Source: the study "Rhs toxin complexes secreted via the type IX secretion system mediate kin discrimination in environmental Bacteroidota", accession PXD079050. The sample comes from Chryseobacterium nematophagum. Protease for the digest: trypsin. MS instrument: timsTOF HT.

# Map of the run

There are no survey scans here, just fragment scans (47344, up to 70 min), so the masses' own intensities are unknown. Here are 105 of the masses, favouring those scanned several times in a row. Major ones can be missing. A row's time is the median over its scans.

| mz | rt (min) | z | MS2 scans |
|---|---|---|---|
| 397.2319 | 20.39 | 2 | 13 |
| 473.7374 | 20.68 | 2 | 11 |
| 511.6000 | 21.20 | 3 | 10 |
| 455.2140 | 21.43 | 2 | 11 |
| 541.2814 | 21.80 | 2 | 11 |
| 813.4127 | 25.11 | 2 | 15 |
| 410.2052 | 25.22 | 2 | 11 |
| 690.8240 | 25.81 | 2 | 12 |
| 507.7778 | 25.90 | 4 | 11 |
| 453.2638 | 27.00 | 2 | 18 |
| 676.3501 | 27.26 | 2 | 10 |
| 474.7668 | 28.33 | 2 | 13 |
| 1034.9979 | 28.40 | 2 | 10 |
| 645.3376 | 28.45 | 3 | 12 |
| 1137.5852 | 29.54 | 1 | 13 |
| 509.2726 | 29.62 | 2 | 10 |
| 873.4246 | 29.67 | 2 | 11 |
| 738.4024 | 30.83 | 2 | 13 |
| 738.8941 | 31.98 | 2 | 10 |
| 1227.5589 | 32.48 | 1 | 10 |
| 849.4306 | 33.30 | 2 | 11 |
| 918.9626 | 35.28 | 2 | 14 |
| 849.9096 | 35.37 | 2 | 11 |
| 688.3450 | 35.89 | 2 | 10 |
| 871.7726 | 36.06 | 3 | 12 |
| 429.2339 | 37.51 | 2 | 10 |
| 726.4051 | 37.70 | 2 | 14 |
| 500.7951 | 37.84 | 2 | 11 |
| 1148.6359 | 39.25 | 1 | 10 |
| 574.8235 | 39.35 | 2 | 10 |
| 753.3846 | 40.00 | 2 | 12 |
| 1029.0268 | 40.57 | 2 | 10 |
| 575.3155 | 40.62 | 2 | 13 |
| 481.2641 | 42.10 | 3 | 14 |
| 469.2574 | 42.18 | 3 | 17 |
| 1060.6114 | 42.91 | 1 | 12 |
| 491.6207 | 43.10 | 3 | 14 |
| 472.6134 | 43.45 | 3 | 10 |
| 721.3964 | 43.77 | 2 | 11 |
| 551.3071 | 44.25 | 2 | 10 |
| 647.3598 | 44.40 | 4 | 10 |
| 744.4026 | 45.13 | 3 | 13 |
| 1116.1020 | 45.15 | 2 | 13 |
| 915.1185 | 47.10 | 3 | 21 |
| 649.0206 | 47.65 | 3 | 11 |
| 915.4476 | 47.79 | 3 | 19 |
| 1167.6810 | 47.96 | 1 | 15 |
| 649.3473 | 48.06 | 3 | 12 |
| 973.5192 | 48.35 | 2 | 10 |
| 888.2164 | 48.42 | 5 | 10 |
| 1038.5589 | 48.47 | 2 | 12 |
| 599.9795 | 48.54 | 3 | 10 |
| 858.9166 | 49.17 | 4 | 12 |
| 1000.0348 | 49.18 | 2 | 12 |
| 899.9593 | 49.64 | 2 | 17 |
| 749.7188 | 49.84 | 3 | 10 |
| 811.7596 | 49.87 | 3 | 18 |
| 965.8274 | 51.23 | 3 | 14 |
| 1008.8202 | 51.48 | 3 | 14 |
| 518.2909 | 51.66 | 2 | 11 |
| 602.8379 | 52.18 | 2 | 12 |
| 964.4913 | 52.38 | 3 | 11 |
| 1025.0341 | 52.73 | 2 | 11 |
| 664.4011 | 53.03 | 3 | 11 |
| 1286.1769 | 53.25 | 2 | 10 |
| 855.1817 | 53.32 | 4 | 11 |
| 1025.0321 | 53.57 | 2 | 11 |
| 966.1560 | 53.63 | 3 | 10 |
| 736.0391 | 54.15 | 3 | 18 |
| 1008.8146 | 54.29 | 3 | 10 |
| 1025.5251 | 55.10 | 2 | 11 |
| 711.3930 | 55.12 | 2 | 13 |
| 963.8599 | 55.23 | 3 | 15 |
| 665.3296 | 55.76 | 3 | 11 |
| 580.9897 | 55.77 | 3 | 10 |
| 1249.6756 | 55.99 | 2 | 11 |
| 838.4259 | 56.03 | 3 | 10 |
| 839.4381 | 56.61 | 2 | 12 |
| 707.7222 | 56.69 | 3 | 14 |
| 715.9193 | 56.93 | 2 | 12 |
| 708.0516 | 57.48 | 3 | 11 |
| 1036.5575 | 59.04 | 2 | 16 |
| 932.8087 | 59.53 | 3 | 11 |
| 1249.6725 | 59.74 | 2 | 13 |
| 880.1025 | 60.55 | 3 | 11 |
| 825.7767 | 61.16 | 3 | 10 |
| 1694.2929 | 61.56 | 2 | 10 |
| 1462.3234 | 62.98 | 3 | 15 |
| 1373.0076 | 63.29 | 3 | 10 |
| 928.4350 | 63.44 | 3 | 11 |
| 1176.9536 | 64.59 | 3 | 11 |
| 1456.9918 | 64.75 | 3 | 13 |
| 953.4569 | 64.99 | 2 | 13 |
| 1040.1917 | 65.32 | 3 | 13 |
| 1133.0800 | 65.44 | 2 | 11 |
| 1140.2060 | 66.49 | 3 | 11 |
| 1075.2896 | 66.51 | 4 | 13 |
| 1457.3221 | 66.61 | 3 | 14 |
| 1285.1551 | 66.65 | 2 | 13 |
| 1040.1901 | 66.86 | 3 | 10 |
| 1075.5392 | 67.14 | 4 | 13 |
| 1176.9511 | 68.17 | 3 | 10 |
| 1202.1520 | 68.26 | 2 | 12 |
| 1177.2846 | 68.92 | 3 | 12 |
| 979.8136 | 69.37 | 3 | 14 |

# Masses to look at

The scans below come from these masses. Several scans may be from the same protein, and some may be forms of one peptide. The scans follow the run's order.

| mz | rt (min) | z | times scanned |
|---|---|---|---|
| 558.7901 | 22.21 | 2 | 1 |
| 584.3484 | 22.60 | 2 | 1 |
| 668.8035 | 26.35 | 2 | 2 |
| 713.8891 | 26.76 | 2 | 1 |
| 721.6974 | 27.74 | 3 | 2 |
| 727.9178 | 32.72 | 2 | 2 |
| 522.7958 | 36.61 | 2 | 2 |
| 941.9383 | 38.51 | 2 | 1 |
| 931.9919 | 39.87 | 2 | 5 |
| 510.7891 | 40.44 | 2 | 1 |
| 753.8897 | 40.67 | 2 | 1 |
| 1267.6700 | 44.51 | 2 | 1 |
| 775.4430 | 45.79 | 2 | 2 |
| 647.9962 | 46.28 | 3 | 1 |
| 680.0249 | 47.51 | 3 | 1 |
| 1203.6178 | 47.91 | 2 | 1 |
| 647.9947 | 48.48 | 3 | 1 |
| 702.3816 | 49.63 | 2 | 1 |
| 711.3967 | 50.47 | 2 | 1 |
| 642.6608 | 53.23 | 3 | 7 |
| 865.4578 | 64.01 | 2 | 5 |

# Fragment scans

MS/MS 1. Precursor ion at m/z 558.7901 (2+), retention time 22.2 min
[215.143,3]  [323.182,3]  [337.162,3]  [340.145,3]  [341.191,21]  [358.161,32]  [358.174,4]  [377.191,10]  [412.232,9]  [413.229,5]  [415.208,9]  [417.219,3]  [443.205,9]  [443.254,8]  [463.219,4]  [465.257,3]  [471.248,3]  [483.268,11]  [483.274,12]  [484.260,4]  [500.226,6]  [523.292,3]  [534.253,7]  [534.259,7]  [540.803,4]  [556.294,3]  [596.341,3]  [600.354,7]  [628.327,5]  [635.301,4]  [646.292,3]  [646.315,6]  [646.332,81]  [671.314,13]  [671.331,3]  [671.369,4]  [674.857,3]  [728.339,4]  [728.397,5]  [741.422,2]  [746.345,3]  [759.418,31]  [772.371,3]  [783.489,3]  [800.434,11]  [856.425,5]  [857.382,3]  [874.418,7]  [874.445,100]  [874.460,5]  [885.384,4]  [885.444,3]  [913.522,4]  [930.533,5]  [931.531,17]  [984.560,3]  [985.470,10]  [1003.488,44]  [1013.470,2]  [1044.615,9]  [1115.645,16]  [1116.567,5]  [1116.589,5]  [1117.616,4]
ID: LEDIYAAHGK
How sure: near certain, 99%
Source protein: Periplasmic beta-glucosidase (bglX, A0A3M7L6Z4)
Peak labels:
[215.143,3](a2)  [323.182,3](y3-H2O)  [337.162,3](internal-AAHG)  [340.145,3](n/a)  [341.191,21](y3)  [358.161,32](b3)  [358.174,4](n/a)  [377.191,10](n/a)  [412.232,9](y4)  [413.229,5](n/a)  [415.208,9](n/a)  [417.219,3](n/a)  [443.205,9](internal-YAAH)  [443.254,8](a4)  [463.219,4](internal-DIYA)  [465.257,3](n/a)  [471.248,3](b4)  [483.268,11](y5)  [483.274,12](n/a)  [484.260,4](n/a)  [500.226,6](n/a)  [523.292,3](n/a)  [534.253,7](n/a)  [534.259,7](n/a)  [540.803,4](n/a)  [556.294,3](n/a)  [596.341,3](n/a)  [600.354,7](n/a)  [628.327,5](n/a)  [635.301,4](n/a)  [646.292,3](n/a)  [646.315,6](n/a)  [646.332,81](y6)  [671.314,13](n/a)  [671.331,3](n/a)  [671.369,4](n/a)  [674.857,3](n/a)  [728.339,4](n/a)  [728.397,5](n/a)  [741.422,2](n/a)  [746.345,3](n/a)  [759.418,31](y7)  [772.371,3](n/a)  [783.489,3](n/a)  [800.434,11](n/a)  [856.425,5](y8-H2O)  [857.382,3](n/a)  [874.418,7](n/a)  [874.445,100](y8)  [874.460,5](n/a)  [885.384,4](n/a)  [885.444,3](n/a)  [913.522,4](n/a)  [930.533,5](n/a)  [931.531,17](n/a)  [984.560,3](n/a)  [985.470,10](y9-H2O)  [1003.488,44](y9)  [1013.470,2](n/a)  [1044.615,9](n/a)  [1115.645,16](n/a)  [1116.567,5](parent)  [1116.589,5](n/a)  [1117.616,4](n/a)

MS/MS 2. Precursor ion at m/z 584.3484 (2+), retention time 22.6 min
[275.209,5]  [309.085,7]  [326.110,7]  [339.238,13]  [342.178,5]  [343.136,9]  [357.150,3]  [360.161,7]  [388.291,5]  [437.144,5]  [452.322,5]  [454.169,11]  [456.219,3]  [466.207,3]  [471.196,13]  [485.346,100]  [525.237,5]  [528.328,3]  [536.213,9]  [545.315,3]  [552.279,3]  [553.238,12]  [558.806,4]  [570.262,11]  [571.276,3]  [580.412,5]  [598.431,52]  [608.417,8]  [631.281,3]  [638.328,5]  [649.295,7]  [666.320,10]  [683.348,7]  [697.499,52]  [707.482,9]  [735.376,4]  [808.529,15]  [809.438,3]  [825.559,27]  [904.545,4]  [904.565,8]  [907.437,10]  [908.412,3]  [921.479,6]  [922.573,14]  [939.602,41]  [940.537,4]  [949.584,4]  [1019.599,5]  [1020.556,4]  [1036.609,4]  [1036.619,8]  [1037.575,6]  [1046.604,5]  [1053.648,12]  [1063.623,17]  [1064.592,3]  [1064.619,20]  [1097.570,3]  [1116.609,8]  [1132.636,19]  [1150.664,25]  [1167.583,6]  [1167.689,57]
ID: NNNQVLPLKK
How sure: near certain, 99%
Source protein: Periplasmic beta-glucosidase (bglX, A0A3M7L6Z4)
Peak labels:
[275.209,5](y2)  [309.085,7](n/a)  [326.110,7](b3-NH3)  [339.238,13](internal-PLK)  [342.178,5](internal-NQV)  [343.136,9](b3)  [357.150,3](internal-NNQ)  [360.161,7](n/a)  [388.291,5](y3)  [437.144,5](n/a)  [452.322,5](internal-LPLK)  [454.169,11](b4-NH3)  [456.219,3](internal-NNQV)  [466.207,3](n/a)  [471.196,13](b4)  [485.346,100](y4)  [525.237,5](n/a)  [528.328,3](n/a)  [536.213,9](n/a)  [545.315,3](n/a)  [552.279,3](n/a)  [553.238,12](b5-NH3)  [558.806,4](n/a)  [570.262,11](b5)  [571.276,3](n/a)  [580.412,5](n/a)  [598.431,52](y5)  [608.417,8](n/a)  [631.281,3](n/a)  [638.328,5](n/a)  [649.295,7](n/a)  [666.320,10](b6-NH3)  [683.348,7](b6)  [697.499,52](y6)  [707.482,9](n/a)  [735.376,4](n/a)  [808.529,15](y7-NH3)  [809.438,3](n/a)  [825.559,27](y7)  [904.545,4](n/a)  [904.565,8](n/a)  [907.437,10](n/a)  [908.412,3](n/a)  [921.479,6](n/a)  [922.573,14](y8-NH3)  [939.602,41](y8)  [940.537,4](n/a)  [949.584,4](n/a)  [1019.599,5](n/a)  [1020.556,4](n/a)  [1036.609,4](n/a)  [1036.619,8](y9-NH3)  [1037.575,6](n/a)  [1046.604,5](n/a)  [1053.648,12](y9)  [1063.623,17](n/a)  [1064.592,3](n/a)  [1064.619,20](n/a)  [1097.570,3](n/a)  [1116.609,8](n/a)  [1132.636,19](n/a)  [1150.664,25](n/a)  [1167.583,6](n/a)  [1167.689,57](parent)

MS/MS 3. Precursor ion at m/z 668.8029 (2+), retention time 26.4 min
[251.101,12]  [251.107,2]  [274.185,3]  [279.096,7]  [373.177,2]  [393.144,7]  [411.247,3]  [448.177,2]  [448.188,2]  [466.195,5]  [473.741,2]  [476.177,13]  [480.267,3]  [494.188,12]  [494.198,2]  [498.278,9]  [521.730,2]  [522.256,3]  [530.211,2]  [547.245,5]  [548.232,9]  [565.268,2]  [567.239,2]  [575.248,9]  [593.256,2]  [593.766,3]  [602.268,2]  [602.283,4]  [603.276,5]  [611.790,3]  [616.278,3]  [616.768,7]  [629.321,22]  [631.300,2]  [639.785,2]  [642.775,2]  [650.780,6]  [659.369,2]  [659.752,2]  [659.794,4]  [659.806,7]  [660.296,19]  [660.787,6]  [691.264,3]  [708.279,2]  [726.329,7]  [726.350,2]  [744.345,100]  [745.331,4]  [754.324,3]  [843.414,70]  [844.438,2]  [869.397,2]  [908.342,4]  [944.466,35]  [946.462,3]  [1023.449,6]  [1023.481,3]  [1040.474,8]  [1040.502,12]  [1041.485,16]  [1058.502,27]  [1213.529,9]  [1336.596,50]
ID: DYNTVDMSHVR
How sure: near certain, 99%
Source protein: Periplasmic beta-glucosidase (bglX, A0A3M7L6Z4)
Peak labels:
[251.101,12](a2)  [251.107,2](n/a)  [274.185,3](y2)  [279.096,7](b2)  [373.177,2](n/a)  [393.144,7](b3)  [411.247,3](y3)  [448.177,2](n/a)  [448.188,2](n/a)  [466.195,5](a4)  [473.741,2](n/a)  [476.177,13](b4-H2O)  [480.267,3](y4-H2O)  [494.188,12](b4)  [494.198,2](n/a)  [498.278,9](y4)  [521.730,2](n/a)  [522.256,3](n/a)  [530.211,2](n/a)  [547.245,5](n/a)  [548.232,9](n/a)  [565.268,2](n/a)  [567.239,2](n/a)  [575.248,9](b5-H2O)  [593.256,2](b5)  [593.766,3](n/a)  [602.268,2](n/a)  [602.283,4](y10-H2O^2)  [603.276,5](n/a)  [611.790,3](n/a)  [616.278,3](n/a)  [616.768,7](n/a)  [629.321,22](y5)  [631.300,2](n/a)  [639.785,2](n/a)  [642.775,2](n/a)  [650.780,6](n/a)  [659.369,2](n/a)  [659.752,2](n/a)  [659.794,4](parent-H2O^2)  [659.806,7](n/a)  [660.296,19](parent-NH3^2)  [660.787,6](n/a)  [691.264,3](b6-NH3)  [708.279,2](b6)  [726.329,7](y6-H2O)  [726.350,2](n/a)  [744.345,100](y6)  [745.331,4](n/a)  [754.324,3](n/a)  [843.414,70](y7)  [844.438,2](n/a)  [869.397,2](n/a)  [908.342,4](b8-H2O)  [944.466,35](y8)  [946.462,3](n/a)  [1023.449,6](n/a)  [1023.481,3](n/a)  [1040.474,8](n/a)  [1040.502,12](y9-H2O)  [1041.485,16](y9-NH3)  [1058.502,27](y9)  [1213.529,9](n/a)  [1336.596,50](parent)

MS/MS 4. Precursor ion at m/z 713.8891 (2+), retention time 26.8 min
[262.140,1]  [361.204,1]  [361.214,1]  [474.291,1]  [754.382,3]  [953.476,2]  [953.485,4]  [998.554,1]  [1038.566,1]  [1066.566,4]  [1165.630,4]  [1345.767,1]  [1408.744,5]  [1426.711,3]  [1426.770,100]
ID: NTGRPLDQALVDK
How sure: very likely, 90%
Source protein: Periplasmic beta-glucosidase (bglX, A0A3M7L6Z4)
Peak labels:
[262.140,1](y2)  [361.204,1](y3)  [361.214,1](n/a)  [474.291,1](y4)  [754.382,3](b7)  [953.476,2](b9)  [953.485,4](n/a)  [998.554,1](y9)  [1038.566,1](a10)  [1066.566,4](b10)  [1165.630,4](b11)  [1345.767,1](n/a)  [1408.744,5](n/a)  [1426.711,3](n/a)  [1426.770,100](parent)

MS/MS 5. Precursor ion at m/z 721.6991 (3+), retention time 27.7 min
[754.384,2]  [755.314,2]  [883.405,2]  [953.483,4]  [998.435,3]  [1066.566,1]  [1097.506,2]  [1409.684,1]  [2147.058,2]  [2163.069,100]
Against scan 4, this peptide measures about 736.31 Da heavier. The peaks in common include scan 4's b7, b9 and b10. Moved by the same mass: that scan's y2 to 998.435 (y7 here), y3 to 1097.506 (y8 here).
ID: NTGRPLDQALVDKC[Carbamidomethyl]EYQR
How sure: very likely, 90%
Source protein: Periplasmic beta-glucosidase (bglX, A0A3M7L6Z4)
Peak labels:
[754.384,2](b7)  [755.314,2](y5)  [883.405,2](y6)  [953.483,4](b9)  [998.435,3](y7)  [1066.566,1](b10)  [1097.506,2](y8)  [1409.684,1](y11)  [2147.058,2](n/a)  [2163.069,100](parent)

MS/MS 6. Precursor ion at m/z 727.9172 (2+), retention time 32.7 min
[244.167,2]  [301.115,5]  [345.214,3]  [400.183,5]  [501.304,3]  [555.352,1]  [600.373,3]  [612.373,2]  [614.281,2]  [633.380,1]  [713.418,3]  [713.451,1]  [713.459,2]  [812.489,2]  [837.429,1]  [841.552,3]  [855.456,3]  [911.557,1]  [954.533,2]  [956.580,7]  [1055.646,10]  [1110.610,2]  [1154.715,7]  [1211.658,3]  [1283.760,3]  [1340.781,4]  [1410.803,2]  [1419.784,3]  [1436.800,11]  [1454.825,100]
ID: NGEVVDKLVGVTPK
How sure: near certain, 99%
Source protein: Thioredoxin (trxA, A0A3M7L998)
Peak labels:
[244.167,2](y2)  [301.115,5](b3)  [345.214,3](y3)  [400.183,5](b4)  [501.304,3](y5)  [555.352,1](n/a)  [600.373,3](y6)  [612.373,2](n/a)  [614.281,2](b6)  [633.380,1](y12-H2O^2)  [713.418,3](n/a)  [713.451,1](n/a)  [713.459,2](y7)  [812.489,2](n/a)  [837.429,1](n/a)  [841.552,3](y8)  [855.456,3](b8)  [911.557,1](n/a)  [954.533,2](b9)  [956.580,7](y9)  [1055.646,10](y10)  [1110.610,2](b11)  [1154.715,7](y11)  [1211.658,3](b12)  [1283.760,3](y12)  [1340.781,4](y13)  [1410.803,2](n/a)  [1419.784,3](n/a)  [1436.800,11](n/a)  [1454.825,100](parent)

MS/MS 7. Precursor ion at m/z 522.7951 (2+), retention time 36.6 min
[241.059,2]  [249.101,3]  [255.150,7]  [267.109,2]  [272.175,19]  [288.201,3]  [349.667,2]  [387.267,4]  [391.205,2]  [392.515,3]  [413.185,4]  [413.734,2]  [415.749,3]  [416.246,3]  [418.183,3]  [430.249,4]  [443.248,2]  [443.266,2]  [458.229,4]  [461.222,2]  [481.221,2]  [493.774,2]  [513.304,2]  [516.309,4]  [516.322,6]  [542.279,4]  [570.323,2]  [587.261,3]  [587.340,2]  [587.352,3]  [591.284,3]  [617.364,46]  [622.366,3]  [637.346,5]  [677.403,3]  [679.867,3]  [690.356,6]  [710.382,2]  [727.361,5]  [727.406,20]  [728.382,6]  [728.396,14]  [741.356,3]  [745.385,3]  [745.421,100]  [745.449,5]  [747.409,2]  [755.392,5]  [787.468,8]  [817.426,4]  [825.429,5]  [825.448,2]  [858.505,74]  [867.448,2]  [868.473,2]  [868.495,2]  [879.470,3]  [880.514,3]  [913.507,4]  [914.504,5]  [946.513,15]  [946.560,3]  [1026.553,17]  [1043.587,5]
ID: WLQTEVLR
How sure: near certain, 99%
Source protein: Periplasmic beta-glucosidase (bglX, A0A3M7L6Z4)
Peak labels:
[241.059,2](n/a)  [249.101,3](n/a)  [255.150,7](n/a)  [267.109,2](n/a)  [272.175,19](a2)  [288.201,3](y2)  [349.667,2](n/a)  [387.267,4](y3)  [391.205,2](n/a)  [392.515,3](n/a)  [413.185,4](n/a)  [413.734,2](n/a)  [415.749,3](n/a)  [416.246,3](n/a)  [418.183,3](n/a)  [430.249,4](n/a)  [443.248,2](internal-TEVL)  [443.266,2](n/a)  [458.229,4](n/a)  [461.222,2](n/a)  [481.221,2](n/a)  [493.774,2](n/a)  [513.304,2](n/a)  [516.309,4](y4)  [516.322,6](n/a)  [542.279,4](n/a)  [570.323,2](n/a)  [587.261,3](n/a)  [587.340,2](n/a)  [587.352,3](n/a)  [591.284,3](n/a)  [617.364,46](y5)  [622.366,3](n/a)  [637.346,5](n/a)  [677.403,3](n/a)  [679.867,3](n/a)  [690.356,6](n/a)  [710.382,2](n/a)  [727.361,5](n/a)  [727.406,20](y6-H2O)  [728.382,6](n/a)  [728.396,14](y6-NH3)  [741.356,3](n/a)  [745.385,3](n/a)  [745.421,100](y6)  [745.449,5](n/a)  [747.409,2](n/a)  [755.392,5](n/a)  [787.468,8](n/a)  [817.426,4](n/a)  [825.429,5](n/a)  [825.448,2](n/a)  [858.505,74](y7)  [867.448,2](n/a)  [868.473,2](n/a)  [868.495,2](n/a)  [879.470,3](n/a)  [880.514,3](n/a)  [913.507,4](n/a)  [914.504,5](n/a)  [946.513,15](n/a)  [946.560,3](n/a)  [1026.553,17](n/a)  [1043.587,5](n/a)

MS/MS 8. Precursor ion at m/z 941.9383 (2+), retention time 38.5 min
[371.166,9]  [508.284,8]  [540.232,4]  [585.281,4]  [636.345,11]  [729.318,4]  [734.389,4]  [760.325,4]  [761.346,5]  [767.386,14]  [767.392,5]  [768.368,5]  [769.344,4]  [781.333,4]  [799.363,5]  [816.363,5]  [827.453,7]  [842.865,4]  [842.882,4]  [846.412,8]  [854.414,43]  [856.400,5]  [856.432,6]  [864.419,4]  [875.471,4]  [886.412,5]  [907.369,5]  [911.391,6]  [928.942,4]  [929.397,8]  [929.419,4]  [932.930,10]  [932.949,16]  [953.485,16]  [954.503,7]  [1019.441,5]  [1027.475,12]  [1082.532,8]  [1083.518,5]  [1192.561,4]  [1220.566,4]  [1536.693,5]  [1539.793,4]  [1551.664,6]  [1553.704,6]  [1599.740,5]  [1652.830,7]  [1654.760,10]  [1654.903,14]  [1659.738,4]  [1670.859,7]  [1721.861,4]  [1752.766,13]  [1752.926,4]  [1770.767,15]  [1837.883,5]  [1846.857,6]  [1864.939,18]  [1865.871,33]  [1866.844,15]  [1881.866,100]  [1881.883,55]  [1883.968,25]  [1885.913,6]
ID: IDVDN[Deamidated]NQEVSMQYGIR with an M+1 precursor
How sure: toss-up, 55%
Other contenders: IDVDNN[Deamidated]QEVSMQYGIR with an M+1 precursor [long shot, 35%]
Source protein: Thioredoxin (trxA, A0A3M7L998)
Peak labels under the best match:
[371.166,9](n/a)  [508.284,8](y4)  [540.232,4](b5-H2O)  [585.281,4](n/a)  [636.345,11](y5)  [729.318,4](n/a)  [734.389,4](n/a)  [760.325,4](n/a)  [761.346,5](n/a)  [767.386,14](y6)  [767.392,5](n/a)  [768.368,5](n/a)  [769.344,4](y13-NH3^2)  [781.333,4](n/a)  [799.363,5](n/a)  [816.363,5](n/a)  [827.453,7](n/a)  [842.865,4](n/a)  [842.882,4](n/a)  [846.412,8](n/a)  [854.414,43](y7)  [856.400,5](n/a)  [856.432,6](n/a)  [864.419,4](n/a)  [875.471,4](n/a)  [886.412,5](n/a)  [907.369,5](n/a)  [911.391,6](n/a)  [928.942,4](n/a)  [929.397,8](b8)  [929.419,4](n/a)  [932.930,10](parent-NH3^2)  [932.949,16](n/a)  [953.485,16](y8)  [954.503,7](n/a)  [1019.441,5](n/a)  [1027.475,12](n/a)  [1082.532,8](y9)  [1083.518,5](n/a)  [1192.561,4](y10-H2O)  [1220.566,4](n/a)  [1536.693,5](y13-H2O)  [1539.793,4](n/a)  [1551.664,6](n/a)  [1553.704,6](n/a)  [1599.740,5](n/a)  [1652.830,7](n/a)  [1654.760,10](n/a)  [1654.903,14](n/a)  [1659.738,4](n/a)  [1670.859,7](n/a)  [1721.861,4](n/a)  [1752.766,13](n/a)  [1752.926,4](n/a)  [1770.767,15](n/a)  [1837.883,5](n/a)  [1846.857,6](n/a)  [1864.939,18](n/a)  [1865.871,33](n/a)  [1866.844,15](n/a)  [1881.866,100](parent)  [1881.883,55](n/a)  [1883.968,25](n/a)  [1885.913,6](n/a)

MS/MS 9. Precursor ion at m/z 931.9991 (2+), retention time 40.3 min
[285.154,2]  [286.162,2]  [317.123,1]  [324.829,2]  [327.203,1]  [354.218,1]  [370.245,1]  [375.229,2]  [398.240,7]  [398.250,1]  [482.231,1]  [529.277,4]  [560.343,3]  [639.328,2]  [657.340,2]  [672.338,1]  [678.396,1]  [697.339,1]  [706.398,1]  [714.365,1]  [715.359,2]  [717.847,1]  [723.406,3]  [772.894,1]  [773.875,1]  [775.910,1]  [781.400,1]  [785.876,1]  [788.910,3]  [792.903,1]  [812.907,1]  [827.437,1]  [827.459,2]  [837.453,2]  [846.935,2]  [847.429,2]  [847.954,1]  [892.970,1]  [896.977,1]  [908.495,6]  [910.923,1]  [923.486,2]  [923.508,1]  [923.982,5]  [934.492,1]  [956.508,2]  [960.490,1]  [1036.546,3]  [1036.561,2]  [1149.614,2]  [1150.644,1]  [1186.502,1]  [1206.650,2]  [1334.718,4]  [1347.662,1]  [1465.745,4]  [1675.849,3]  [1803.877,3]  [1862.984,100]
ID: AVNLMQGLQANYGKDIK
How sure: near certain, 99%
Source protein: Periplasmic beta-glucosidase (bglX, A0A3M7L6Z4)
Peak labels:
[285.154,2](b3)  [286.162,2](n/a)  [317.123,1](n/a)  [324.829,2](n/a)  [327.203,1](internal-VNL)  [354.218,1](n/a)  [370.245,1](a4)  [375.229,2](y3)  [398.240,7](b4)  [398.250,1](n/a)  [482.231,1](n/a)  [529.277,4](b5)  [560.343,3](y5)  [639.328,2](b6-H2O)  [657.340,2](b6)  [672.338,1](n/a)  [678.396,1](n/a)  [697.339,1](b7-NH3)  [706.398,1](n/a)  [714.365,1](b7)  [715.359,2](n/a)  [717.847,1](n/a)  [723.406,3](y6)  [772.894,1](n/a)  [773.875,1](n/a)  [775.910,1](n/a)  [781.400,1](y14-NH3^2)  [785.876,1](n/a)  [788.910,3](n/a)  [792.903,1](n/a)  [812.907,1](n/a)  [827.437,1](b8)  [827.459,2](n/a)  [837.453,2](y7)  [846.935,2](y15^2)  [847.429,2](y15^2+i)  [847.954,1](n/a)  [892.970,1](n/a)  [896.977,1](n/a)  [908.495,6](y8)  [910.923,1](n/a)  [923.486,2](parent-NH3^2)  [923.508,1](n/a)  [923.982,5](n/a)  [934.492,1](n/a)  [956.508,2](n/a)  [960.490,1](n/a)  [1036.546,3](y9)  [1036.561,2](n/a)  [1149.614,2](y10)  [1150.644,1](n/a)  [1186.502,1](n/a)  [1206.650,2](y11)  [1334.718,4](y12)  [1347.662,1](n/a)  [1465.745,4](y13)  [1675.849,3](y15-NH3)  [1803.877,3](n/a)  [1862.984,100](parent)

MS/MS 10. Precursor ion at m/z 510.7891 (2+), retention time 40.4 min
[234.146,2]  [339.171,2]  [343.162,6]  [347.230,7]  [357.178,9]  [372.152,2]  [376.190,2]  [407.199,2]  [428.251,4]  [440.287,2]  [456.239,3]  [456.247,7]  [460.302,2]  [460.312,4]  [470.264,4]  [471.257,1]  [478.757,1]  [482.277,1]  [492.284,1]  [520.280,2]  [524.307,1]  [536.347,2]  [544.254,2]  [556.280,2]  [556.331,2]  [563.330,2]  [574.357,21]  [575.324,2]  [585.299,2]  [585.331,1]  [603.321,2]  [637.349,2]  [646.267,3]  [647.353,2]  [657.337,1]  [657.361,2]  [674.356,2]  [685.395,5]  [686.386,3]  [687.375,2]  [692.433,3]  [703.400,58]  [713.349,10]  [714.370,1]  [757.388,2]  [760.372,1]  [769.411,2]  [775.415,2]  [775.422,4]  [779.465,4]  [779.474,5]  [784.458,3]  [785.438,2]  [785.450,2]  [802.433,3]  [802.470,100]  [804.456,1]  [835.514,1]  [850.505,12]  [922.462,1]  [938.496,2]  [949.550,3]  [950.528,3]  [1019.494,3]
ID: AFVENLLSK
How sure: near certain, 99%
Source protein: Periplasmic beta-glucosidase (bglX, A0A3M7L6Z4)
Peak labels:
[234.146,2](y2)  [339.171,2](n/a)  [343.162,6](internal-VEN)  [347.230,7](y3)  [357.178,9](internal-ENL)  [372.152,2](n/a)  [376.190,2](internal-FVE)  [407.199,2](n/a)  [428.251,4](internal-NLLS)  [440.287,2](n/a)  [456.239,3](n/a)  [456.247,7](internal-VENL)  [460.302,2](n/a)  [460.312,4](y4)  [470.264,4](internal-ENLL)  [471.257,1](n/a)  [478.757,1](n/a)  [482.277,1](n/a)  [492.284,1](n/a)  [520.280,2](n/a)  [524.307,1](n/a)  [536.347,2](n/a)  [544.254,2](n/a)  [556.280,2](n/a)  [556.331,2](n/a)  [563.330,2](n/a)  [574.357,21](y5)  [575.324,2](n/a)  [585.299,2](n/a)  [585.331,1](n/a)  [603.321,2](n/a)  [637.349,2](n/a)  [646.267,3](n/a)  [647.353,2](n/a)  [657.337,1](n/a)  [657.361,2](n/a)  [674.356,2](b6)  [685.395,5](y6-H2O)  [686.386,3](n/a)  [687.375,2](n/a)  [692.433,3](n/a)  [703.400,58](y6)  [713.349,10](n/a)  [714.370,1](n/a)  [757.388,2](n/a)  [760.372,1](n/a)  [769.411,2](n/a)  [775.415,2](n/a)  [775.422,4](n/a)  [779.465,4](n/a)  [779.474,5](n/a)  [784.458,3](y7-H2O)  [785.438,2](y7-NH3)  [785.450,2](n/a)  [802.433,3](n/a)  [802.470,100](y7)  [804.456,1](n/a)  [835.514,1](n/a)  [850.505,12](n/a)  [922.462,1](n/a)  [938.496,2](n/a)  [949.550,3](y8)  [950.528,3](n/a)  [1019.494,3](n/a)

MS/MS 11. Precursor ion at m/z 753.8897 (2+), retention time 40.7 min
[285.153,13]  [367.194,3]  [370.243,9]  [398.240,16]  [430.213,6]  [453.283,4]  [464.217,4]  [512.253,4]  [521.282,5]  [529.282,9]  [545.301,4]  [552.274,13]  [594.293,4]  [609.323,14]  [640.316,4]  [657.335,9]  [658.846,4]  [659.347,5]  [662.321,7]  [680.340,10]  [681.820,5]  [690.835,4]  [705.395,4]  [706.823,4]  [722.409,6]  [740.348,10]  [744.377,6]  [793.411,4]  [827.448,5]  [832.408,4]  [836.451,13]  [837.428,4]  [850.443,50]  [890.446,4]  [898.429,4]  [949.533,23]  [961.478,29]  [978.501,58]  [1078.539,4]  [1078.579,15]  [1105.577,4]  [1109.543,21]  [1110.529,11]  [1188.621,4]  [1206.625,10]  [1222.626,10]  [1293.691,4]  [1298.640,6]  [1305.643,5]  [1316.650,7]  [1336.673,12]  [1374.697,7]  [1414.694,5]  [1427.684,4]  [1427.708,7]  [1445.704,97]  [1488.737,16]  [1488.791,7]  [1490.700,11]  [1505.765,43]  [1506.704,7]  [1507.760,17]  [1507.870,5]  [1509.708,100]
Against scan 9, this peptide measures about 356.22 Da lighter. Recurring here: scan 9's b3, b4, b5, b6 and b8. Shifted by that mass: scan 9's y6 to 367.194 (y3 here), y8 to 552.274 (y5 here), y9 to 680.340 (y6 here), y10 to 793.411 (y7 here), y11 to 850.443 (y8 here).
ID: AVNLMQGLQANYGK
How sure: near certain, 99%
Source protein: Periplasmic beta-glucosidase (bglX, A0A3M7L6Z4)
Peak labels:
[285.153,13](b3)  [367.194,3](y3)  [370.243,9](a4)  [398.240,16](b4)  [430.213,6](internal-LMQG)  [453.283,4](n/a)  [464.217,4](y4-NH3)  [512.253,4](b5-NH3)  [521.282,5](n/a)  [529.282,9](b5)  [545.301,4](n/a)  [552.274,13](y5)  [594.293,4](n/a)  [609.323,14](n/a)  [640.316,4](b6-NH3)  [657.335,9](b6)  [658.846,4](n/a)  [659.347,5](n/a)  [662.321,7](n/a)  [680.340,10](y6)  [681.820,5](n/a)  [690.835,4](n/a)  [705.395,4](n/a)  [706.823,4](n/a)  [722.409,6](n/a)  [740.348,10](n/a)  [744.377,6](n/a)  [793.411,4](y7)  [827.448,5](b8)  [832.408,4](n/a)  [836.451,13](n/a)  [837.428,4](n/a)  [850.443,50](y8)  [890.446,4](n/a)  [898.429,4](n/a)  [949.533,23](n/a)  [961.478,29](y9-NH3)  [978.501,58](y9)  [1078.539,4](n/a)  [1078.579,15](n/a)  [1105.577,4](n/a)  [1109.543,21](y10)  [1110.529,11](n/a)  [1188.621,4](n/a)  [1206.625,10](n/a)  [1222.626,10](y11)  [1293.691,4](n/a)  [1298.640,6](n/a)  [1305.643,5](n/a)  [1316.650,7](n/a)  [1336.673,12](y12)  [1374.697,7](n/a)  [1414.694,5](n/a)  [1427.684,4](n/a)  [1427.708,7](n/a)  [1445.704,97](n/a)  [1488.737,16](n/a)  [1488.791,7](n/a)  [1490.700,11](n/a)  [1505.765,43](n/a)  [1506.704,7](n/a)  [1507.760,17](n/a)  [1507.870,5](n/a)  [1509.708,100](n/a)
Probable co-eluting peptide: GNQQEINLSFVEK (2+), giving 609.323 y5 | 722.409 y6 | 836.451 y7 | 949.533 y8 | 1078.579 y9

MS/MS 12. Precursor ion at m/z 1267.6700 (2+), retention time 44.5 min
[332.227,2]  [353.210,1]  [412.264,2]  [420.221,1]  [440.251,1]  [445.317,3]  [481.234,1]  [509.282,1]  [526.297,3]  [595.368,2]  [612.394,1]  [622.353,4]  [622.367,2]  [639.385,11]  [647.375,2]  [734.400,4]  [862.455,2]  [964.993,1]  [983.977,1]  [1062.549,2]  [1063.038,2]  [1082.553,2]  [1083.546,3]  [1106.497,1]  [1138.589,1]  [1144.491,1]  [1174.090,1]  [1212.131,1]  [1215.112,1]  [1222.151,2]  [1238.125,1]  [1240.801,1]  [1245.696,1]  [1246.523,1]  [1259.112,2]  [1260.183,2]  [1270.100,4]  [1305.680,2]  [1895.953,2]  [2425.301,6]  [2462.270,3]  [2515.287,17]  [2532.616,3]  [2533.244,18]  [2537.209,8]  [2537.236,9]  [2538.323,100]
ID: IGQLNLPSSGDFTTGLAQSSDIGKK
How sure: very likely, 90%
Source protein: Periplasmic beta-glucosidase (bglX, A0A3M7L6Z4)
Peak labels:
[332.227,2](y3)  [353.210,1](n/a)  [412.264,2](n/a)  [420.221,1](n/a)  [440.251,1](n/a)  [445.317,3](y4)  [481.234,1](n/a)  [509.282,1](n/a)  [526.297,3](b5)  [595.368,2](n/a)  [612.394,1](n/a)  [622.353,4](b6-NH3)  [622.367,2](n/a)  [639.385,11](b6)  [647.375,2](y6)  [734.400,4](y7)  [862.455,2](y8)  [964.993,1](n/a)  [983.977,1](n/a)  [1062.549,2](n/a)  [1063.038,2](n/a)  [1082.553,2](b11)  [1083.546,3](n/a)  [1106.497,1](n/a)  [1138.589,1](n/a)  [1144.491,1](n/a)  [1174.090,1](y23-NH3^2)  [1212.131,1](n/a)  [1215.112,1](n/a)  [1222.151,2](n/a)  [1238.125,1](n/a)  [1240.801,1](n/a)  [1245.696,1](n/a)  [1246.523,1](n/a)  [1259.112,2](n/a)  [1260.183,2](n/a)  [1270.100,4](n/a)  [1305.680,2](y13)  [1895.953,2](y19)  [2425.301,6](n/a)  [2462.270,3](n/a)  [2515.287,17](n/a)  [2532.616,3](n/a)  [2533.244,18](n/a)  [2537.209,8](n/a)  [2537.236,9](n/a)  [2538.323,100](n/a)

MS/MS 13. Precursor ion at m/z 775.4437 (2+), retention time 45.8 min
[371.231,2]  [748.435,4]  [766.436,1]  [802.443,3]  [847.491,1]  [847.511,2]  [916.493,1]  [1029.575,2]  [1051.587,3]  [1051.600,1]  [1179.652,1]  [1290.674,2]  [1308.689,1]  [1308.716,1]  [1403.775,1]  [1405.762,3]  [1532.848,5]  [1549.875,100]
ID: KIEQGFVGGLFNIK
How sure: near certain, 99%
Source protein: Periplasmic beta-glucosidase (bglX, A0A3M7L6Z4)
Peak labels:
[371.231,2](b3)  [748.435,4](y7)  [766.436,1](parent-H2O^2)  [802.443,3](b7)  [847.491,1](n/a)  [847.511,2](y8)  [916.493,1](b9)  [1029.575,2](b10)  [1051.587,3](n/a)  [1051.600,1](y10)  [1179.652,1](y11)  [1290.674,2](b12)  [1308.689,1](y12)  [1308.716,1](n/a)  [1403.775,1](b13)  [1405.762,3](n/a)  [1532.848,5](n/a)  [1549.875,100](parent)

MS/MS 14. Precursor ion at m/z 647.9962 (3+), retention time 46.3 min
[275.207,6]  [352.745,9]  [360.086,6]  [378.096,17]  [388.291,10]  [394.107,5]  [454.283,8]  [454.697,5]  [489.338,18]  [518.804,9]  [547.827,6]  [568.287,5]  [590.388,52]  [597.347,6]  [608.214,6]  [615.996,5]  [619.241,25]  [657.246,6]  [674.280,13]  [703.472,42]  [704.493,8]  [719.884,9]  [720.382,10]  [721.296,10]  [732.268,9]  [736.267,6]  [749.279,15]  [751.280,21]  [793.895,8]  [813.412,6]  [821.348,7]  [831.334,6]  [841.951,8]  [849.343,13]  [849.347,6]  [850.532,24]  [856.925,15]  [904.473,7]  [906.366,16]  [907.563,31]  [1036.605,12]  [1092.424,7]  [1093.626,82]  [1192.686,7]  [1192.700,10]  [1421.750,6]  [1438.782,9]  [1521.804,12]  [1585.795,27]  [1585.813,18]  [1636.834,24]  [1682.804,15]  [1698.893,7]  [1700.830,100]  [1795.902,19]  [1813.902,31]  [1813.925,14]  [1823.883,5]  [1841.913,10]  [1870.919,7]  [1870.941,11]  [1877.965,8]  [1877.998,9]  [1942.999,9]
ID: AGIDM[Oxidation]DMVGEGFLTTLKK
How sure: near certain, 99%
Source protein: Periplasmic beta-glucosidase (bglX, A0A3M7L6Z4)
Peak labels:
[275.207,6](y2)  [352.745,9](n/a)  [360.086,6](n/a)  [378.096,17](internal-DM[Oxidation]D)  [388.291,10](y3)  [394.107,5](internal-M[Oxidation]DM)  [454.283,8](y8^2)  [454.697,5](n/a)  [489.338,18](y4)  [518.804,9](y9^2)  [547.827,6](n/a)  [568.287,5](n/a)  [590.388,52](y5)  [597.347,6](n/a)  [608.214,6](n/a)  [615.996,5](n/a)  [619.241,25](b6)  [657.246,6](n/a)  [674.280,13](n/a)  [703.472,42](y6)  [704.493,8](n/a)  [719.884,9](y13^2)  [720.382,10](y13^2+i)  [721.296,10](n/a)  [732.268,9](b7-H2O)  [736.267,6](n/a)  [749.279,15](n/a)  [751.280,21](n/a)  [793.895,8](n/a)  [813.412,6](n/a)  [821.348,7](a8)  [831.334,6](b8-H2O)  [841.951,8](n/a)  [849.343,13](n/a)  [849.347,6](b8)  [850.532,24](y7)  [856.925,15](n/a)  [904.473,7](n/a)  [906.366,16](b9)  [907.563,31](y8)  [1036.605,12](y9)  [1092.424,7](b11)  [1093.626,82](y10)  [1192.686,7](n/a)  [1192.700,10](y11)  [1421.750,6](y13-NH3)  [1438.782,9](n/a)  [1521.804,12](y14-CH4SO)  [1585.795,27](y14)  [1585.813,18](n/a)  [1636.834,24](n/a)  [1682.804,15](y15-H2O)  [1698.893,7](n/a)  [1700.830,100](y15)  [1795.902,19](y16-H2O)  [1813.902,31](y16)  [1813.925,14](n/a)  [1823.883,5](n/a)  [1841.913,10](n/a)  [1870.919,7](y17)  [1870.941,11](n/a)  [1877.965,8](n/a)  [1877.998,9](n/a)  [1942.999,9](n/a)

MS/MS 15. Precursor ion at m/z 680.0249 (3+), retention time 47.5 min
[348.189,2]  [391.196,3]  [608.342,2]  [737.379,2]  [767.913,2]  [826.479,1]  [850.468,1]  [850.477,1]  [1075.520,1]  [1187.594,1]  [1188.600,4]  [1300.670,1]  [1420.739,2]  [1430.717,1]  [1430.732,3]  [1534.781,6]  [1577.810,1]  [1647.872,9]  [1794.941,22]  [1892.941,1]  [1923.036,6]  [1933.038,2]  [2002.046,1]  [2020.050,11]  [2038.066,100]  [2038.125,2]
ID: DKFINGRDEIIEFLSNK
How sure: near certain, 99%
Source protein: Nuclear transport factor 2 family protein (D1632_15620, A0A3M7L8C2)
Peak labels:
[348.189,2](y3)  [391.196,3](b3)  [608.342,2](y5)  [737.379,2](y6)  [767.913,2](n/a)  [826.479,1](n/a)  [850.468,1](y7)  [850.477,1](n/a)  [1075.520,1](b9)  [1187.594,1](n/a)  [1188.600,4](b10)  [1300.670,1](n/a)  [1420.739,2](y12)  [1430.717,1](n/a)  [1430.732,3](b12)  [1534.781,6](y13)  [1577.810,1](b13)  [1647.872,9](y14)  [1794.941,22](y15)  [1892.941,1](n/a)  [1923.036,6](y16)  [1933.038,2](n/a)  [2002.046,1](n/a)  [2020.050,11](n/a)  [2038.066,100](parent)  [2038.125,2](n/a)

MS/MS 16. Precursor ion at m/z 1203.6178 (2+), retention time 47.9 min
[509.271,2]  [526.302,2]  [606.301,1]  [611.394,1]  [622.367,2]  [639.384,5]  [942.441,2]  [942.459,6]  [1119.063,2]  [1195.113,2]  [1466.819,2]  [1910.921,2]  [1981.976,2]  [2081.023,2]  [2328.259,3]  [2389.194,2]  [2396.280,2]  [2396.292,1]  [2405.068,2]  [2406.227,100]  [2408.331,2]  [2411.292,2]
Relative to scan 12, this peptide measures about 128.10 Da lighter. Shared peaks include that scan's b5 and b6. Moved by the same mass: scan 12's y7 to 606.301 (y6 here).
ID: IGQLNLPSSGDFTTGLAQSSDIGK
How sure: toss-up, 60%
Source protein: Periplasmic beta-glucosidase (bglX, A0A3M7L6Z4), if the peptide is right
Peak labels:
[509.271,2](b5-NH3)  [526.302,2](b5)  [606.301,1](y6)  [611.394,1](n/a)  [622.367,2](b6-NH3)  [639.384,5](b6)  [942.441,2](n/a)  [942.459,6](n/a)  [1119.063,2](n/a)  [1195.113,2](parent-NH3^2)  [1466.819,2](n/a)  [1910.921,2](n/a)  [1981.976,2](n/a)  [2081.023,2](n/a)  [2328.259,3](n/a)  [2389.194,2](n/a)  [2396.280,2](n/a)  [2396.292,1](n/a)  [2405.068,2](n/a)  [2406.227,100](parent)  [2408.331,2](n/a)  [2411.292,2](n/a)

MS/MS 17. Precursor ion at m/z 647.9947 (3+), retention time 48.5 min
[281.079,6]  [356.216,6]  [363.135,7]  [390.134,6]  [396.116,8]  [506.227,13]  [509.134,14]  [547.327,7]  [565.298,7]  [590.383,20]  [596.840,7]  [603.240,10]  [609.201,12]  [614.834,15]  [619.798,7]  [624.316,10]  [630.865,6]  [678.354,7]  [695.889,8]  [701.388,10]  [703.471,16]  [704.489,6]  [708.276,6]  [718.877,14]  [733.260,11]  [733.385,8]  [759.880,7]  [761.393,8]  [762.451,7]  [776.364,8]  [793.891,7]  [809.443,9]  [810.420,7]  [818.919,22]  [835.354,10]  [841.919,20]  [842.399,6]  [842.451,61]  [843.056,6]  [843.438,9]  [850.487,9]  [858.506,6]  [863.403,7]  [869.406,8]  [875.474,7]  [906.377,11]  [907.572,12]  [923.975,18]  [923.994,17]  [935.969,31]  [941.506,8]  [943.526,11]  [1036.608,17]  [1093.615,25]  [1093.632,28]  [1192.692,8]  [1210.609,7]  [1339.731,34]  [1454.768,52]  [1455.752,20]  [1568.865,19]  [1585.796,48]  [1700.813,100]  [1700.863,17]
The same precursor as scan 14, but 2 min later. A modification may sit on another residue here, which would move the fragments between the two sites. Shared peaks include scan 14's y5, y6, y8, y9, y10, y11, y14 and y15.
ID: AGIDMDM[Oxidation]VGEGFLTTLKK
How sure: very likely, 90%
Other contenders: AGIDM[Oxidation]DMVGEGFLTTLKK [long shot, 5%]
Localization is not certain.
Source protein: Periplasmic beta-glucosidase (bglX, A0A3M7L6Z4)
Peak labels under the best match:
[281.079,6](n/a)  [356.216,6](n/a)  [363.135,7](n/a)  [390.134,6](n/a)  [396.116,8](n/a)  [506.227,13](n/a)  [509.134,14](internal-DMDM[Oxidation])  [547.327,7](n/a)  [565.298,7](n/a)  [590.383,20](y5)  [596.840,7](y11^2)  [603.240,10](b6)  [609.201,12](n/a)  [614.834,15](n/a)  [619.798,7](n/a)  [624.316,10](y17^3)  [630.865,6](n/a)  [678.354,7](n/a)  [695.889,8](n/a)  [701.388,10](n/a)  [703.471,16](y6)  [704.489,6](n/a)  [708.276,6](n/a)  [718.877,14](y13-H2O^2)  [733.260,11](n/a)  [733.385,8](n/a)  [759.880,7](n/a)  [761.393,8](n/a)  [762.451,7](n/a)  [776.364,8](n/a)  [793.891,7](n/a)  [809.443,9](n/a)  [810.420,7](n/a)  [818.919,22](n/a)  [835.354,10](n/a)  [841.919,20](y15-H2O^2)  [842.399,6](y15-NH3^2)  [842.451,61](n/a)  [843.056,6](n/a)  [843.438,9](n/a)  [850.487,9](n/a)  [858.506,6](n/a)  [863.403,7](n/a)  [869.406,8](n/a)  [875.474,7](n/a)  [906.377,11](b9)  [907.572,12](y8)  [923.975,18](n/a)  [923.994,17](n/a)  [935.969,31](y17^2)  [941.506,8](n/a)  [943.526,11](n/a)  [1036.608,17](y9)  [1093.615,25](n/a)  [1093.632,28](y10)  [1192.692,8](y11)  [1210.609,7](n/a)  [1339.731,34](y12)  [1454.768,52](y13)  [1455.752,20](n/a)  [1568.865,19](n/a)  [1585.796,48](y14)  [1700.813,100](y15)  [1700.863,17](n/a)

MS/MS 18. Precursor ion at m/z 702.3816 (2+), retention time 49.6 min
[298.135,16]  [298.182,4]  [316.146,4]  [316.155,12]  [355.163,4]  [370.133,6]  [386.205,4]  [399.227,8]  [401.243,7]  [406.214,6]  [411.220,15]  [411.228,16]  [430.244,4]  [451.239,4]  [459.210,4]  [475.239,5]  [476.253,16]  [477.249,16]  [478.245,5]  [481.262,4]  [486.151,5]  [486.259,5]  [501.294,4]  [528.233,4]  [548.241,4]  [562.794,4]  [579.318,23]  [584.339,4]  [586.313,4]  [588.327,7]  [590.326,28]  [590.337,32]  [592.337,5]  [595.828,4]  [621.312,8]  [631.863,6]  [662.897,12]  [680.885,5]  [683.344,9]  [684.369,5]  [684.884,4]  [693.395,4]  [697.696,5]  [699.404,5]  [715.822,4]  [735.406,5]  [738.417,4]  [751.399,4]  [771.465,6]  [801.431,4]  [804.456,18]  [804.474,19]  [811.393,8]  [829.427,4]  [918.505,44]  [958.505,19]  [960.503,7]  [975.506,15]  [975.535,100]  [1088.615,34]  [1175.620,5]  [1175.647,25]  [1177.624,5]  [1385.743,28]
ID: DLSIGNTILAC[Carbamidomethyl]VK
How sure: near certain, 99%
Source protein: Periplasmic beta-glucosidase (bglX, A0A3M7L6Z4)
Peak labels:
[298.135,16](b3-H2O)  [298.182,4](n/a)  [316.146,4](b3)  [316.155,12](n/a)  [355.163,4](n/a)  [370.133,6](n/a)  [386.205,4](internal-IGNT)  [399.227,8](n/a)  [401.243,7](n/a)  [406.214,6](y3)  [411.220,15](b4-H2O)  [411.228,16](n/a)  [430.244,4](n/a)  [451.239,4](y8-NH3^2)  [459.210,4](n/a)  [475.239,5](n/a)  [476.253,16](n/a)  [477.249,16](y4)  [478.245,5](n/a)  [481.262,4](n/a)  [486.151,5](n/a)  [486.259,5](b5)  [501.294,4](n/a)  [528.233,4](n/a)  [548.241,4](n/a)  [562.794,4](n/a)  [579.318,23](y11-H2O^2)  [584.339,4](n/a)  [586.313,4](n/a)  [588.327,7](y11^2)  [590.326,28](n/a)  [590.337,32](y5)  [592.337,5](n/a)  [595.828,4](n/a)  [621.312,8](n/a)  [631.863,6](n/a)  [662.897,12](n/a)  [680.885,5](n/a)  [683.344,9](b7-H2O)  [684.369,5](n/a)  [684.884,4](n/a)  [693.395,4](n/a)  [697.696,5](n/a)  [699.404,5](n/a)  [715.822,4](n/a)  [735.406,5](n/a)  [738.417,4](n/a)  [751.399,4](n/a)  [771.465,6](n/a)  [801.431,4](n/a)  [804.456,18](n/a)  [804.474,19](y7)  [811.393,8](n/a)  [829.427,4](n/a)  [918.505,44](y8)  [958.505,19](y9-NH3)  [960.503,7](n/a)  [975.506,15](n/a)  [975.535,100](y9)  [1088.615,34](y10)  [1175.620,5](n/a)  [1175.647,25](y11)  [1177.624,5](n/a)  [1385.743,28](n/a)

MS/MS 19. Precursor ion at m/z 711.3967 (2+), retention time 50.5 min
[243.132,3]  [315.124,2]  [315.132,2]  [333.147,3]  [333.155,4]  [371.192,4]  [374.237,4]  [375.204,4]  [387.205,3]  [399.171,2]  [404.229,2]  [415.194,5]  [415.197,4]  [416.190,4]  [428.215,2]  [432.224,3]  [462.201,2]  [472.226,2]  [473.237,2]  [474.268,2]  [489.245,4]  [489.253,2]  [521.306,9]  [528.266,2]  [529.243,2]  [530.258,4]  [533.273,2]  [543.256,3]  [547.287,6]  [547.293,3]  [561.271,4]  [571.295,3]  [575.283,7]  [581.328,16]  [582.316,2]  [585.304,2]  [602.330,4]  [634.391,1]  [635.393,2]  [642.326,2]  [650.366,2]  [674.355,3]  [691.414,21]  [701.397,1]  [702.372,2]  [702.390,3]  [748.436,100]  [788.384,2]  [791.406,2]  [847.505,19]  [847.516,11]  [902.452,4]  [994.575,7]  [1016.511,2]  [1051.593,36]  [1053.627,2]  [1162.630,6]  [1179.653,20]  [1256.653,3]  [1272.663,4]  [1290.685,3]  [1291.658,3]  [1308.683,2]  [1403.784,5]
Relative to scan 13, this peptide measures about 128.09 Da lighter. Recurring here: scan 13's y7, y8, y10, y11 and y12. Shifted by that mass: that scan's b3 to 243.132 (b2 here), b7 to 674.355 (b6 here), b9 to 788.384 (b8 here).
ID: IEQGFVGGLFNIK
How sure: near certain, 99%
Source protein: Periplasmic beta-glucosidase (bglX, A0A3M7L6Z4)
Peak labels:
[243.132,3](b2)  [315.124,2](n/a)  [315.132,2](internal-EQG)  [333.147,3](n/a)  [333.155,4](internal-QGF)  [371.192,4](b3)  [374.237,4](y3)  [375.204,4](internal-LFN)  [387.205,3](n/a)  [399.171,2](n/a)  [404.229,2](n/a)  [415.194,5](n/a)  [415.197,4](n/a)  [416.190,4](n/a)  [428.215,2](b4)  [432.224,3](internal-QGFV)  [462.201,2](internal-EQGF)  [472.226,2](n/a)  [473.237,2](n/a)  [474.268,2](n/a)  [489.245,4](n/a)  [489.253,2](n/a)  [521.306,9](y4)  [528.266,2](n/a)  [529.243,2](n/a)  [530.258,4](n/a)  [533.273,2](n/a)  [543.256,3](n/a)  [547.287,6](a5)  [547.293,3](n/a)  [561.271,4](n/a)  [571.295,3](n/a)  [575.283,7](b5)  [581.328,16](n/a)  [582.316,2](n/a)  [585.304,2](n/a)  [602.330,4](n/a)  [634.391,1](y5)  [635.393,2](n/a)  [642.326,2](n/a)  [650.366,2](n/a)  [674.355,3](b6)  [691.414,21](y6)  [701.397,1](n/a)  [702.372,2](n/a)  [702.390,3](parent-H2O^2)  [748.436,100](y7)  [788.384,2](b8)  [791.406,2](n/a)  [847.505,19](y8)  [847.516,11](n/a)  [902.452,4](n/a)  [994.575,7](y9)  [1016.511,2](n/a)  [1051.593,36](y10)  [1053.627,2](n/a)  [1162.630,6](y11-NH3)  [1179.653,20](y11)  [1256.653,3](n/a)  [1272.663,4](n/a)  [1290.685,3](y12-H2O)  [1291.658,3](y12-NH3)  [1308.683,2](y12)  [1403.784,5](n/a)

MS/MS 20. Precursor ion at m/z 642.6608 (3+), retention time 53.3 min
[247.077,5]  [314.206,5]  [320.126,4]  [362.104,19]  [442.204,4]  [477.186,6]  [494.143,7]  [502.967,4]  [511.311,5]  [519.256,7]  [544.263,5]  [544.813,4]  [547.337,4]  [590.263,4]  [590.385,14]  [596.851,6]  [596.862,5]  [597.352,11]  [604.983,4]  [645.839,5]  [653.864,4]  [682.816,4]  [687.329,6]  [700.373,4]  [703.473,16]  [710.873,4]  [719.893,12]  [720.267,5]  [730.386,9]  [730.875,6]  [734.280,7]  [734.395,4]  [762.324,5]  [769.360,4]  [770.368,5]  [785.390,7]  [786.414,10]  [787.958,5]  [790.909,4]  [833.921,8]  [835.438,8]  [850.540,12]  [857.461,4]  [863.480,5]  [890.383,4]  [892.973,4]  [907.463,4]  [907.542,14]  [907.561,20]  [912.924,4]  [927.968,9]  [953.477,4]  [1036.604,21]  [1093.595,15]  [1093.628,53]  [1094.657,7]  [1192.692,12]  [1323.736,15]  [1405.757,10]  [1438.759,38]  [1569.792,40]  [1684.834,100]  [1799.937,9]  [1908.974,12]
Relative to scan 17, the neutral mass is about 16.00 Da lighter. Shared peaks include scan 17's y5, y6, y8, y9, y10, y11 and y11^2. Moved by the same mass: scan 17's b9 to 890.383, y12 to 1323.736, y13 to 1438.759, y14 to 1569.792, y15 to 1684.834.
ID: AGIDMDMVGEGFLTTLKK
How sure: near certain, 99%
Source protein: Periplasmic beta-glucosidase (bglX, A0A3M7L6Z4)
Peak labels:
[247.077,5](n/a)  [314.206,5](n/a)  [320.126,4](n/a)  [362.104,19](internal-DMD)  [442.204,4](n/a)  [477.186,6](internal-MDMV)  [494.143,7](n/a)  [502.967,4](n/a)  [511.311,5](n/a)  [519.256,7](n/a)  [544.263,5](n/a)  [544.813,4](n/a)  [547.337,4](n/a)  [590.263,4](n/a)  [590.385,14](y5)  [596.851,6](y11^2)  [596.862,5](n/a)  [597.352,11](n/a)  [604.983,4](n/a)  [645.839,5](n/a)  [653.864,4](y12-NH3^2)  [682.816,4](n/a)  [687.329,6](n/a)  [700.373,4](n/a)  [703.473,16](y6)  [710.873,4](y13-H2O^2)  [719.893,12](y13^2)  [720.267,5](n/a)  [730.386,9](n/a)  [730.875,6](n/a)  [734.280,7](b7)  [734.395,4](n/a)  [762.324,5](n/a)  [769.360,4](n/a)  [770.368,5](n/a)  [785.390,7](n/a)  [786.414,10](n/a)  [787.958,5](n/a)  [790.909,4](n/a)  [833.921,8](y15-H2O^2)  [835.438,8](n/a)  [850.540,12](y7)  [857.461,4](n/a)  [863.480,5](n/a)  [890.383,4](b9)  [892.973,4](n/a)  [907.463,4](n/a)  [907.542,14](n/a)  [907.561,20](y8)  [912.924,4](n/a)  [927.968,9](y17^2)  [953.477,4](n/a)  [1036.604,21](y9)  [1093.595,15](n/a)  [1093.628,53](y10)  [1094.657,7](n/a)  [1192.692,12](y11)  [1323.736,15](y12)  [1405.757,10](n/a)  [1438.759,38](y13)  [1569.792,40](y14)  [1684.834,100](y15)  [1799.937,9](n/a)  [1908.974,12](n/a)

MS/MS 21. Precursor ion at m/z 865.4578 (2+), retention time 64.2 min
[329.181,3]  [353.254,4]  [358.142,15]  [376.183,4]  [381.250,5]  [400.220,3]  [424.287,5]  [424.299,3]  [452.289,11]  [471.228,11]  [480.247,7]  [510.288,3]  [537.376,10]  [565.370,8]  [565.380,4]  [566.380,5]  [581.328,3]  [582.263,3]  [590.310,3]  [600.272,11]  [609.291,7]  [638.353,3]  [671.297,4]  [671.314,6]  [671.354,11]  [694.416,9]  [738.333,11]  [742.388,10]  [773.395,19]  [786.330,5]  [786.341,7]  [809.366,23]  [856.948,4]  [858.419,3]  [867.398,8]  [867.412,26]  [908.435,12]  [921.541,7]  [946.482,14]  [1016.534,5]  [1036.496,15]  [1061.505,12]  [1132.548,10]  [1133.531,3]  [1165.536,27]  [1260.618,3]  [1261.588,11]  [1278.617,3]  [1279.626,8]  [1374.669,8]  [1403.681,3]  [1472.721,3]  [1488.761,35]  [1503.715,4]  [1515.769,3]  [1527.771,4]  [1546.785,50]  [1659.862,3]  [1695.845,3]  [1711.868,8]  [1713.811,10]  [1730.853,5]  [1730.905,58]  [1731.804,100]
ID: ALGPIIEQVAEEFEGK
How sure: near certain, 99%
Source protein: Thioredoxin (trxA, A0A3M7L998)
Peak labels:
[329.181,3](n/a)  [353.254,4](n/a)  [358.142,15](n/a)  [376.183,4](n/a)  [381.250,5](internal-LGPI)  [400.220,3](n/a)  [424.287,5](n/a)  [424.299,3](n/a)  [452.289,11](b5)  [471.228,11](n/a)  [480.247,7](y4)  [510.288,3](n/a)  [537.376,10](a6)  [565.370,8](b6)  [565.380,4](n/a)  [566.380,5](n/a)  [581.328,3](internal-PIIEQ)  [582.263,3](n/a)  [590.310,3](n/a)  [600.272,11](n/a)  [609.291,7](y5)  [638.353,3](n/a)  [671.297,4](n/a)  [671.314,6](n/a)  [671.354,11](n/a)  [694.416,9](b7)  [738.333,11](y6)  [742.388,10](n/a)  [773.395,19](y14^2)  [786.330,5](n/a)  [786.341,7](n/a)  [809.366,23](y7)  [856.948,4](parent-NH3^2)  [858.419,3](n/a)  [867.398,8](n/a)  [867.412,26](n/a)  [908.435,12](y8)  [921.541,7](b9)  [946.482,14](n/a)  [1016.534,5](n/a)  [1036.496,15](y9)  [1061.505,12](n/a)  [1132.548,10](n/a)  [1133.531,3](n/a)  [1165.536,27](y10)  [1260.618,3](y11-H2O)  [1261.588,11](y11-NH3)  [1278.617,3](y11)  [1279.626,8](n/a)  [1374.669,8](y12-NH3)  [1403.681,3](n/a)  [1472.721,3](n/a)  [1488.761,35](y13)  [1503.715,4](n/a)  [1515.769,3](n/a)  [1527.771,4](y14-H2O)  [1546.785,50](n/a)  [1659.862,3](n/a)  [1695.845,3](n/a)  [1711.868,8](n/a)  [1713.811,10](n/a)  [1730.853,5](n/a)  [1730.905,58](n/a)  [1731.804,100](n/a)

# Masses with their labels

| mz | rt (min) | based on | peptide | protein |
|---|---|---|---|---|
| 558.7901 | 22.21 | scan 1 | LEDIYAAHGK | bglX |
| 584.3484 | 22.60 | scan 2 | NNNQVLPLKK | bglX |
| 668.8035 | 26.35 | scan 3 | DYNTVDMSHVR | bglX |
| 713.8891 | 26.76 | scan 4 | NTGRPLDQALVDK | bglX |
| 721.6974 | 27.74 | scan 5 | NTGRPLDQALVDKC[Carbamidomethyl]EYQR | bglX |
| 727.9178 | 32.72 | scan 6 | NGEVVDKLVGVTPK | trxA |
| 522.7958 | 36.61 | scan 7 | WLQTEVLR | bglX |
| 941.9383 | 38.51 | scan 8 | IDVDN[Deamidated]NQEVSMQYGIR with an M+1 precursor (uncertain) | trxA |
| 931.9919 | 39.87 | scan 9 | AVNLMQGLQANYGKDIK | bglX |
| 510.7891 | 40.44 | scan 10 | AFVENLLSK | bglX |
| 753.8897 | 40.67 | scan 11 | AVNLMQGLQANYGK | bglX |
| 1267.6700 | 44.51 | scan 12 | IGQLNLPSSGDFTTGLAQSSDIGKK | bglX |
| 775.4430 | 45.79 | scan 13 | KIEQGFVGGLFNIK | bglX |
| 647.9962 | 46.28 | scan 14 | AGIDM[Oxidation]DMVGEGFLTTLKK | bglX |
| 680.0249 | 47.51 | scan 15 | DKFINGRDEIIEFLSNK | Nuclear transport factor 2 family protein (A0A3M7L8C2) |
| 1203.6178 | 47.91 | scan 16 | IGQLNLPSSGDFTTGLAQSSDIGK (uncertain) | bglX, if the peptide is right |
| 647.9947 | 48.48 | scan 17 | AGIDMDM[Oxidation]VGEGFLTTLKK (site uncertain) | bglX |
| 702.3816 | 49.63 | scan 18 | DLSIGNTILAC[Carbamidomethyl]VK | bglX |
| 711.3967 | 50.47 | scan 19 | IEQGFVGGLFNIK | bglX |
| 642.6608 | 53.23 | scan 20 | AGIDMDMVGEGFLTTLKK | bglX |
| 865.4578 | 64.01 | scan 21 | ALGPIIEQVAEEFEGK | trxA |

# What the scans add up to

- Scans 1, 2, 3, 4, 5, 7, 9, 10, 11, 12, 13, 14, 17, 18, 19 and 20: 14 peptides of Periplasmic beta-glucosidase (bglX, A0A3M7L6Z4). These scans cover residues 40-48, 55-92, 204-216, 229-239, 276-283, 320-337, 404-413, 443-459, 474-483 and 618-635 of its 775 residues. Scan 16 may belong here too.
- Scans 6, 8 and 21: 3 peptides of Thioredoxin (trxA, A0A3M7L998). These scans cover residues 35-50, 56-71 and 81-94 of its 105 residues.